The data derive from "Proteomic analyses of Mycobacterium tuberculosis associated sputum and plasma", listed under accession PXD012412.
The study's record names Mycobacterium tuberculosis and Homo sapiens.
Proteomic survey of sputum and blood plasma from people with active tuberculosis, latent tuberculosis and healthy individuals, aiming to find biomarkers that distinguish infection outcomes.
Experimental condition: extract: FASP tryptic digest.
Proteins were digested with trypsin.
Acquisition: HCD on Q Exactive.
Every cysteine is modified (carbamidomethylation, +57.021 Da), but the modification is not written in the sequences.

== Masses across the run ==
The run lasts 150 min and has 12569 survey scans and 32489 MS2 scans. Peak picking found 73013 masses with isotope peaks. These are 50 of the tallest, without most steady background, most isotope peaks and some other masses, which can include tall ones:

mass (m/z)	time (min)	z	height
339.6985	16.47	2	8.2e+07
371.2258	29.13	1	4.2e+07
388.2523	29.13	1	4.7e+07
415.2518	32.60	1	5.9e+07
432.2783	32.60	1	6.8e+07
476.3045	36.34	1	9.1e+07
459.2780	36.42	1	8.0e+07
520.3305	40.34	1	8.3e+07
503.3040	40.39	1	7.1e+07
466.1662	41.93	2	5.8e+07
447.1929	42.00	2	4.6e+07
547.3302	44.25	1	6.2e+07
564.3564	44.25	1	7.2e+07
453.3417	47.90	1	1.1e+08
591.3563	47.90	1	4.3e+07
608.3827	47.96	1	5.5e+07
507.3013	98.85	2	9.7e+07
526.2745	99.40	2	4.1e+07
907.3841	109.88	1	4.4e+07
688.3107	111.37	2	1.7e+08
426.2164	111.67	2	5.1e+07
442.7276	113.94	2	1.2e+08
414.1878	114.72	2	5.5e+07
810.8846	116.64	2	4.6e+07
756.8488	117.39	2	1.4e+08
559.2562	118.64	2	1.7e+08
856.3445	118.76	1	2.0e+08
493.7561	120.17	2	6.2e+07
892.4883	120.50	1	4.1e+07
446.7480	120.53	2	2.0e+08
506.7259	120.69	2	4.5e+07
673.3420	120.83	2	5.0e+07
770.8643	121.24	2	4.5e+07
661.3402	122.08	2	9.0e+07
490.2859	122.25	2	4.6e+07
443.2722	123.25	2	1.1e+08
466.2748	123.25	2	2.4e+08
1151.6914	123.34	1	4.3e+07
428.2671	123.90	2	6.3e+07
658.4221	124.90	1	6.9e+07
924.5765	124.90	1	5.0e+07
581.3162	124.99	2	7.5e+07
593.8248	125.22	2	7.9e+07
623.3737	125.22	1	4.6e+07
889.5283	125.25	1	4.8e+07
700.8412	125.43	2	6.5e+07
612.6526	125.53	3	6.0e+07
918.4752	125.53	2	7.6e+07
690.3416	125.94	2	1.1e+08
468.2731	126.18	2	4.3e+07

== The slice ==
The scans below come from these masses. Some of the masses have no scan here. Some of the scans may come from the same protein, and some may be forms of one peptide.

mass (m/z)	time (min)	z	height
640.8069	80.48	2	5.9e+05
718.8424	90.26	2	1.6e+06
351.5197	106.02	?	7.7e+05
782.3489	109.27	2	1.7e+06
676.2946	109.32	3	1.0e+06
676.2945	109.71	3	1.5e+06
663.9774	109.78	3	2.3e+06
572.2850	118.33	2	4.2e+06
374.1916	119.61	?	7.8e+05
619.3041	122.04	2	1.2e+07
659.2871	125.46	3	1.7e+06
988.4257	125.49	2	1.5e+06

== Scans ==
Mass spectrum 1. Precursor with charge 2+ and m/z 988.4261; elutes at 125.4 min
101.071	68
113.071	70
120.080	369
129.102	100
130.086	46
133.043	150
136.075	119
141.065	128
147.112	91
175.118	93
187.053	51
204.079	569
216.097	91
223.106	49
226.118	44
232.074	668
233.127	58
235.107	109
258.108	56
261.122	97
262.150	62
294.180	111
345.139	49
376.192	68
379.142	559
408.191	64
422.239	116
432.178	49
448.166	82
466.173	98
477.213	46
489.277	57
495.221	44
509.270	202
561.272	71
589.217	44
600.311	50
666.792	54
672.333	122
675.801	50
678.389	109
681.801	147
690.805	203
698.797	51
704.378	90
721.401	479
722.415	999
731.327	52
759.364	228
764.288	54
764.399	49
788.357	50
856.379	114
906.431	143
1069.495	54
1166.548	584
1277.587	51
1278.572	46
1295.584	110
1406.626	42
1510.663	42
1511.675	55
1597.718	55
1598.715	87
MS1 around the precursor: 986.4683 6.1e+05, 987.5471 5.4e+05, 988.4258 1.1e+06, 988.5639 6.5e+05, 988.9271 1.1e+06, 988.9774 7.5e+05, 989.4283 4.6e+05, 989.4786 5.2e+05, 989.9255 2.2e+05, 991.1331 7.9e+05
Ion assignments:
y1+ 147.112
y2+ 294.180
y4+ 422.239
y5+ 509.270
y6+ 672.333
y7+ 759.364
y8+ 906.431
y9+ 1069.495
y10+ 1166.548
y11+ 1295.584
y14+ 1597.718
b2+ 232.074
b3+ 379.142
b4+ 466.173
y1-H2O+ 129.102
y1-NH3+ 130.086
y11-H2O+ 1277.587
y11-NH3+ 1278.572
y12-NH3+ 1406.626
b4-H2O+ 448.166
a1+ 133.043
a2+ 204.079
internal-SQ 216.097
internal-PY-CO 233.127
internal-FS 235.107
internal-QE 258.108
internal-PY 261.122
internal-SQE 345.139
internal-PYF 408.191
internal-PYFS 495.221
immonium Q 101.071
immonium F 120.080
immonium Y 136.075
y14+ M+1 1598.715
Putative peptide: CAFSSQEPYFSYSGAFK
Probability: 0.99
Protein: Lactotransferrin (LTF, P02788)

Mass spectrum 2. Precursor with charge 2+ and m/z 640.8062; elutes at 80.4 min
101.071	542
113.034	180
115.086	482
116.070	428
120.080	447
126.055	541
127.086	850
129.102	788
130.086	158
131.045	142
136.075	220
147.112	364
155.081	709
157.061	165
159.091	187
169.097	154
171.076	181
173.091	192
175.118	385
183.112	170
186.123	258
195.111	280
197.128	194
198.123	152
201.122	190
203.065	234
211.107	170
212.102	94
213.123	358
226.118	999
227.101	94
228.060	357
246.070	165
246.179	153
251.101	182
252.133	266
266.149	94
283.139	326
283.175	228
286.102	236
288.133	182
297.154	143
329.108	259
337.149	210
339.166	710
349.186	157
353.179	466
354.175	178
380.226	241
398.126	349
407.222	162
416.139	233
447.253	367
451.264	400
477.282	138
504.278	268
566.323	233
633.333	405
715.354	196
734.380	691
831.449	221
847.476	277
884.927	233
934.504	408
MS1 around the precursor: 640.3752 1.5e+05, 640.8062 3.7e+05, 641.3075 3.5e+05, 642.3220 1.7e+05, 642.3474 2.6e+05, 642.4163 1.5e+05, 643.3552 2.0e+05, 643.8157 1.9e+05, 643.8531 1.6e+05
Ion assignments:
y1+ 147.112
y2+ 246.179
y4+ 447.253
y5+ 633.333
y6+ 734.380
y7+ 847.476
y8+ 934.504
b1+ 131.045
b2+ 246.070
y1-H2O+ 129.102
y1-NH3+ 130.086
b2-H2O+ 228.060
b3-H2O+ 329.108
b4-H2O+ 416.139
immonium W 159.091
Putative peptide: [+43.0058]-SDTSLTWNSVK
Probability: 0.85
Protein: Lactotransferrin (LTF, P02788)

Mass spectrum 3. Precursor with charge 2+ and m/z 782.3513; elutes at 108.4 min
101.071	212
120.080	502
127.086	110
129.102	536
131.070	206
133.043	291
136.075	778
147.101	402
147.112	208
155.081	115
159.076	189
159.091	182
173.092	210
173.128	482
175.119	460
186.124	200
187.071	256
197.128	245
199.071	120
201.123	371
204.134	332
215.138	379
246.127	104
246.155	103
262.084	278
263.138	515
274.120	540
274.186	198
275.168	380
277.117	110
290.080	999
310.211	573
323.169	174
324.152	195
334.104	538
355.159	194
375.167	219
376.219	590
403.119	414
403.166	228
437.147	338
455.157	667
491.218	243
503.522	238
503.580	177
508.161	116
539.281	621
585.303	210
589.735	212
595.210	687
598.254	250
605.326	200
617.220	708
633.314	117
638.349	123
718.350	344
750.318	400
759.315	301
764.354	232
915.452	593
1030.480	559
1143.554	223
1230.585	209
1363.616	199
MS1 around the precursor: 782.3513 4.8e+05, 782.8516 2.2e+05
Ion assignments:
y1+ 147.112
y2+ 204.134
y3+ 275.168
y4+ 376.219
y5+ 539.281
y6+ 638.349
y9+ 915.452
y10+ 1030.480
y11+ 1143.554
y12+ 1230.585
b2+ 187.071
b3+ 334.104
y1-H2O+ 129.102
y2-H2O+ 186.124
a2+ 159.076
immonium Y 136.075
Putative peptide: DAM[+15.9949]SLDGGYVYTAGK
Probability: 0.99
Protein: Lactotransferrin (LTF, P02788)

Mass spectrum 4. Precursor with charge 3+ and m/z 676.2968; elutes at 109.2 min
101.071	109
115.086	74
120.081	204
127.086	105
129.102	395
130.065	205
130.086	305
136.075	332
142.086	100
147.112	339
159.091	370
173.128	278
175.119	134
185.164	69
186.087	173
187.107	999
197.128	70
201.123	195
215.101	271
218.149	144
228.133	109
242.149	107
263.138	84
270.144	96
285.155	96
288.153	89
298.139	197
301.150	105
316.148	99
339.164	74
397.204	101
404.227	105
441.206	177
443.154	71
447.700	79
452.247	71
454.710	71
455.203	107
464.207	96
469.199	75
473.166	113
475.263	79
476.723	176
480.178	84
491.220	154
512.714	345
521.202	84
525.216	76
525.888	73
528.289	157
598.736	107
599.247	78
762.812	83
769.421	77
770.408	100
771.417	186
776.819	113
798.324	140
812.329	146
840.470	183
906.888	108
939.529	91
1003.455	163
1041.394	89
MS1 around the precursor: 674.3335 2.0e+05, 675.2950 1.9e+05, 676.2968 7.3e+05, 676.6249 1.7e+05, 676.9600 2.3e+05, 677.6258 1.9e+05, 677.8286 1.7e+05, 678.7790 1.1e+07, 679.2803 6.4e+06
Ion assignments:
y1+ 147.112
y2+ 218.149
y3+ 404.227
y4+ 475.263
y9+ 1003.455
y16++ 906.888
b2+ 215.101
b3+ 316.148
y1-H2O+ 129.102
y1-NH3+ 130.086
y2-NH3+ 201.123
y14-NH3++ 798.324
b3-H2O+ 298.139
b4-H2O+ 397.204
a2+ 187.107
a3+ 288.153
immonium Q 101.071
immonium W 159.091
Putative peptide: DVTVLQNTDGNNNEAWAK + a potassium ion in place of a proton (+37.956 Da) (site open)
Probability: 0.40
Protein: Lactotransferrin (LTF, P02788), if the peptide is right

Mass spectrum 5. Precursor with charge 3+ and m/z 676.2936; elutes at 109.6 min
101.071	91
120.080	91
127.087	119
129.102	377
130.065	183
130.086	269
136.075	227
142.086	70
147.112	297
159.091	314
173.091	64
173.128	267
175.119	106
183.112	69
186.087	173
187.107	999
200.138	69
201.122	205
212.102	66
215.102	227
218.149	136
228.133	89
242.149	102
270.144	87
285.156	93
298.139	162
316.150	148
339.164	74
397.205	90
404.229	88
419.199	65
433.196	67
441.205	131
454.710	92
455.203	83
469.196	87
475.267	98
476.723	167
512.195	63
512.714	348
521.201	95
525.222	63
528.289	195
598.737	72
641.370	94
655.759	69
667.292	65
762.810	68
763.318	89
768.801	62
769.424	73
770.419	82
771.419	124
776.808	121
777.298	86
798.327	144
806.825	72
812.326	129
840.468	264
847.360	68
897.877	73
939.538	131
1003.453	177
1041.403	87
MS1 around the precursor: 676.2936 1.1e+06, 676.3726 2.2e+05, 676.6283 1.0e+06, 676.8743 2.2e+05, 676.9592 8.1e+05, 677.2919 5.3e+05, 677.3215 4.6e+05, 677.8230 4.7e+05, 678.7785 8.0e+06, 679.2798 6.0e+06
Ion assignments:
y1+ 147.112
y2+ 218.149
y3+ 404.229
y4+ 475.267
y9+ 1003.453
y14++ 806.825
b2+ 215.102
b3+ 316.150
y1-H2O+ 129.102
y1-NH3+ 130.086
y2-H2O+ 200.138
y2-NH3+ 201.122
y14-NH3++ 798.327
y15-H2O++ 847.360
y16-H2O++ 897.877
b3-H2O+ 298.139
b4-H2O+ 397.205
a2+ 187.107
internal-LQ 242.149
immonium Q 101.071
immonium W 159.091
Putative peptide: DVTVLQNTDGNNNEAWAK with a calcium ion in place of two protons (+37.947 Da); the site is not settled
Probability: 0.90
Protein: Lactotransferrin (LTF, P02788)

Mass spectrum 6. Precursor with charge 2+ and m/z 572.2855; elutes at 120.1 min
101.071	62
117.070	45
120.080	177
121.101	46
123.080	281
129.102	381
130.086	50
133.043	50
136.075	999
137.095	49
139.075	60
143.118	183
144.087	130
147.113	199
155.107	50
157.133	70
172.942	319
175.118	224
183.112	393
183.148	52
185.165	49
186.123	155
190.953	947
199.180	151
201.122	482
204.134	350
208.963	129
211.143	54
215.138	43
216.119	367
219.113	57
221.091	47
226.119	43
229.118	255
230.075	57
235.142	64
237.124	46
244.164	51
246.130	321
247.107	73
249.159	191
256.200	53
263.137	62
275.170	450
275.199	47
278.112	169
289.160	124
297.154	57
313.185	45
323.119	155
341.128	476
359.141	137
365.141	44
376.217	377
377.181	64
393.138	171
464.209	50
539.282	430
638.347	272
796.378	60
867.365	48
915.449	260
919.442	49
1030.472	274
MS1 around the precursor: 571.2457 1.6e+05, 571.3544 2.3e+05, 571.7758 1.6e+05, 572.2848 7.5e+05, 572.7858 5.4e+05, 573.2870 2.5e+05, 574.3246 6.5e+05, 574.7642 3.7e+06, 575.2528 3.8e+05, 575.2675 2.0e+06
Compared with scan 3, this peptide measures about 420.13 Da lighter. Shared peaks include scan 3's y1+, y2+, y3+, y4+, y5+, y6+, y9+ and y10+.
Ion assignments:
y1+ 147.113
y2+ 204.134
y3+ 275.170
y4+ 376.217
y5+ 539.282
y6+ 638.347
y9+ 915.449
y10+ 1030.472
b2+ 229.118
y1-H2O+ 129.102
y1-NH3+ 130.086
y2-H2O+ 186.123
a2+ 201.122
internal-DGG 230.075
internal-GGY 278.112
internal-GGYV 377.181
internal-DGGY 393.138
immonium Y 136.075
Putative peptide: LDGGYVYTAGK
Probability: 0.99
Protein: Lactotransferrin (LTF, P02788)

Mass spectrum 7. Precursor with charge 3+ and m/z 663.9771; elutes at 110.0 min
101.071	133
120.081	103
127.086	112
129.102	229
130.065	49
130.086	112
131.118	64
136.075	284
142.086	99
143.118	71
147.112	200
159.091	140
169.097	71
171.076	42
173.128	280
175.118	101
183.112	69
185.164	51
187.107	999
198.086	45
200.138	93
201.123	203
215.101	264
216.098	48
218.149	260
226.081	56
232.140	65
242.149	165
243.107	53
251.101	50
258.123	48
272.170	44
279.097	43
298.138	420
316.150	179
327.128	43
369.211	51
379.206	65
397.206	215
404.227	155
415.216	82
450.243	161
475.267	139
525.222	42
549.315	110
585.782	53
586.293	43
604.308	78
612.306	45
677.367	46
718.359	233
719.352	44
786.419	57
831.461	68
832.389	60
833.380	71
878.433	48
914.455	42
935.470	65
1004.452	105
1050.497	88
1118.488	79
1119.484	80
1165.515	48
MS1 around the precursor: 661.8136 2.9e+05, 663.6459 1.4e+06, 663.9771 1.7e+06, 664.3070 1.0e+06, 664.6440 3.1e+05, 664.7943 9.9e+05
Ion assignments:
y1+ 147.112
y2+ 218.149
y3+ 404.227
y4+ 475.267
y5+ 604.308
y6+ 718.359
y7+ 832.389
y10+ 1118.488
b2+ 215.101
b3+ 316.150
b4+ 415.216
y1-H2O+ 129.102
y1-NH3+ 130.086
y2-H2O+ 200.138
y2-NH3+ 201.123
y5-H2O+ 586.293
b3-H2O+ 298.138
b4-H2O+ 397.206
a2+ 187.107
internal-NT-H2O 198.086
internal-NT 216.098
internal-LQ 242.149
internal-QN 243.107
internal-AW 258.123
immonium Q 101.071
immonium W 159.091
y10+ M+1 1119.484
Putative peptide: DVTVLQNTDGNNNEAWAK via the M+1 peak
Probability: 0.35
Other contenders: DVTVLQNTDGNN[+0.9840]NEAWAK (confidence 0.20); DVTVLQN[+0.9840]TDGNNNEAWAK (confidence 0.15); DVTVLQNTDGN[+0.9840]NNEAWAK (confidence 0.10)
Protein: Lactotransferrin (LTF, P02788), if the peptide is right

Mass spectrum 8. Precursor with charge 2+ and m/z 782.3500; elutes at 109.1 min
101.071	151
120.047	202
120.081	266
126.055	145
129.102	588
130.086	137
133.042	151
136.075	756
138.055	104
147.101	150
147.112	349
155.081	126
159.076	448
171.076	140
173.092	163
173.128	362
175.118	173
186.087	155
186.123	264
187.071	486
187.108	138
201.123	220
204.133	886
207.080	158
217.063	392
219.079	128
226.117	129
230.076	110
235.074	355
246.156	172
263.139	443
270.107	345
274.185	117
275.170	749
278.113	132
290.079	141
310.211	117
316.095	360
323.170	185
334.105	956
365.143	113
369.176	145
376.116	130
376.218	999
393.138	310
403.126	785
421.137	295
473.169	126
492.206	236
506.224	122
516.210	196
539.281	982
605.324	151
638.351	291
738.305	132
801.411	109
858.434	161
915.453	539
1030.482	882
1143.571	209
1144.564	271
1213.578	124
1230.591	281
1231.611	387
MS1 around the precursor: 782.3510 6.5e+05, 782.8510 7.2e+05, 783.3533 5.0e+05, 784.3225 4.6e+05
The same precursor as scan 3. Shared peaks include that scan's y3+, y4+, y5+, y6+, y9+, y10+, y11+ and y12+.
Ion assignments:
y1+ 147.112
y2+ 204.133
y3+ 275.170
y4+ 376.218
y5+ 539.281
y6+ 638.351
y7+ 801.411
y8+ 858.434
y9+ 915.453
y10+ 1030.482
y11+ 1143.571
y12+ 1230.591
b2+ 187.071
b3+ 334.105
b4+ 421.137
y1-H2O+ 129.102
y1-NH3+ 130.086
y2-H2O+ 186.123
y2-NH3+ 187.108
y12-NH3+ 1213.578
b3-CH4SO+ 270.107
b3-H2O+ 316.095
b4-H2O+ 403.126
b5-H2O+ 516.210
a2+ 159.076
internal-TA-H2O 155.081
internal-TA 173.092
internal-SL-CO 173.128
internal-SL 201.123
internal-M[+15.9949]S-CO 207.080
internal-M[+15.9949]S-H2O 217.063
internal-AM[+15.9949] 219.079
internal-DGG 230.076
internal-M[+15.9949]S 235.074
internal-YV 263.139
internal-GGY 278.113
internal-DGGY 393.138
immonium Y 136.075
Putative peptide: DAM[+15.9949]SLDGGYVYTAGK
Probability: 0.99
Protein: Lactotransferrin (LTF, P02788)

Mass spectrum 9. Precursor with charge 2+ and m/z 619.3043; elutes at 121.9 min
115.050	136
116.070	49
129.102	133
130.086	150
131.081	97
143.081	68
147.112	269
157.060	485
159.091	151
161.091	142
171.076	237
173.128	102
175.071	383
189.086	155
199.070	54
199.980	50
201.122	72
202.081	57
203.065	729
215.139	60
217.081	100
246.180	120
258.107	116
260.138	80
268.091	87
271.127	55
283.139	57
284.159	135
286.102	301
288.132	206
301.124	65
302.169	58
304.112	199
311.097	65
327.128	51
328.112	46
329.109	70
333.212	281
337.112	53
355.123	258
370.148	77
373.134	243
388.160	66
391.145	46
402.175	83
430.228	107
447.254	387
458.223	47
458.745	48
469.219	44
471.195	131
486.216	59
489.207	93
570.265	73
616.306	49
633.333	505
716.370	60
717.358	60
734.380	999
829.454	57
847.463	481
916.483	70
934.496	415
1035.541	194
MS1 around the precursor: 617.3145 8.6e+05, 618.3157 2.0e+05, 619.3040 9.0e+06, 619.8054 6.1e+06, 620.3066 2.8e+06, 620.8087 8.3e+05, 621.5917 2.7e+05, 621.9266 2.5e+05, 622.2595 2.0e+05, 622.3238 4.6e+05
Relative to scan 2, the neutral mass is about 43.00 Da lighter. Recurring here: that scan's y1+, y2+, y4+, y5+, y6+, y7+ and y8+. Moved by the same mass: that scan's b2+ to 203.065.
Ion assignments:
y1+ 147.112
y2+ 246.180
y3+ 333.212
y4+ 447.254
y5+ 633.333
y6+ 734.380
y7+ 847.463
y8+ 934.496
y9+ 1035.541
b2+ 203.065
b3+ 304.112
b4+ 391.145
y1-H2O+ 129.102
y1-NH3+ 130.086
y4-NH3+ 430.228
y5-NH3+ 616.306
y6-H2O+ 716.370
y6-NH3+ 717.358
y7-H2O+ 829.454
y8-H2O+ 916.483
y8-H2O++ 458.745
b3-H2O+ 286.102
b4-H2O+ 373.134
b5-H2O+ 486.216
a2+ 175.071
internal-TS-CO 161.091
internal-TS-H2O 171.076
internal-SL-CO 173.128
internal-TS 189.086
internal-DT-H2O 199.070
internal-SL 201.122
internal-NS 202.081
internal-LT 215.139
internal-DT 217.081
internal-TW-CO 260.138
internal-TSL-H2O 284.159
internal-TW 288.132
internal-TSL 302.169
internal-WNS-H2O 370.148
internal-WNS 388.160
internal-TWN 402.175
internal-TWNS 489.207
immonium W 159.091
Putative peptide: SDTSLTWNSVK
Probability: 0.99
Protein: Lactotransferrin (LTF, P02788)

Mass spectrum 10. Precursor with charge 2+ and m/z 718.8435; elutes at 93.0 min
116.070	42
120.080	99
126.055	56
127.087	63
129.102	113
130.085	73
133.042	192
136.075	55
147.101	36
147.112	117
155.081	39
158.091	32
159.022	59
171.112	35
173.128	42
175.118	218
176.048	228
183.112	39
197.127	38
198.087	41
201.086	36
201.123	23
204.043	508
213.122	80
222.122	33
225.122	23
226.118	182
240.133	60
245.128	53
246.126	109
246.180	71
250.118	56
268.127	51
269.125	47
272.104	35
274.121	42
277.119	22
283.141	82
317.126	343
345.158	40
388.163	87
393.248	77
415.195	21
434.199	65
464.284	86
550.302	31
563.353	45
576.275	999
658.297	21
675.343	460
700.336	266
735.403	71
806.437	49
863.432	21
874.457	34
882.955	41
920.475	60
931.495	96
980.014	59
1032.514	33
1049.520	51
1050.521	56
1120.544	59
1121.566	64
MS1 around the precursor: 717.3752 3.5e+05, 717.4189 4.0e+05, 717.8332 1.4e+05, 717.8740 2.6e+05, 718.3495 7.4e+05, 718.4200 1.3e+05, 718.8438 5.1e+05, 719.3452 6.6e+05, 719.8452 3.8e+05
Ion assignments:
y1+ 147.112
y2+ 246.180
y3+ 393.248
y4+ 464.284
y5+ 563.353
y7+ 735.403
y8+ 806.437
y9+ 920.475
y10+ 1049.520
b1+ 204.043
b2+ 317.126
b3+ 388.163
y1-H2O+ 129.102
y1-NH3+ 130.085
a1+ 176.048
immonium F 120.080
immonium C(cam) 133.042
y10+ M+1 1050.521
Putative peptide: [+43.0058]-CLAENAGDVAFVK
Probability: 0.90
Protein: Lactotransferrin (LTF, P02788)

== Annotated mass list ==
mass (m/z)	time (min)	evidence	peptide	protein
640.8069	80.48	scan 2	[+43.0058]-SDTSLTWNSVK	LTF
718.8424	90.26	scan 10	[+43.0058]-CLAENAGDVAFVK	LTF
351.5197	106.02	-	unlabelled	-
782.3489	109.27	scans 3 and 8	DAM[+15.9949]SLDGGYVYTAGK	LTF
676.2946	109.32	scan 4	DVTVLQNTDGNNNEAWAK with a potassium ion in place of a proton (+37.956 Da); the site is not settled (only a guess)	LTF, if the peptide is right
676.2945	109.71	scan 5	DVTVLQNTDGNNNEAWAK with a calcium ion in place of two protons (+37.947 Da); the site is not settled	LTF
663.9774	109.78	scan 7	DVTVLQNTDGNNNEAWAK via the M+1 peak (only a guess)	LTF, if the peptide is right
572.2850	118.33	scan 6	LDGGYVYTAGK	LTF
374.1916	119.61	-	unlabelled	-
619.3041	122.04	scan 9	SDTSLTWNSVK	LTF
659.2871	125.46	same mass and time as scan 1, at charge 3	CAFSSQEPYFSYSGAFK	LTF
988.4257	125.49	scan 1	CAFSSQEPYFSYSGAFK	LTF

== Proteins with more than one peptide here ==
- Scans 1, 2, 3, 5, 6, 8, 9 and 10: 6 peptides of Lactotransferrin (LTF, P02788). These scans cover residues 200-216, 409-423, 463-473 and 553-583 of its 710 residues. Scans 4 and 7 may belong here too.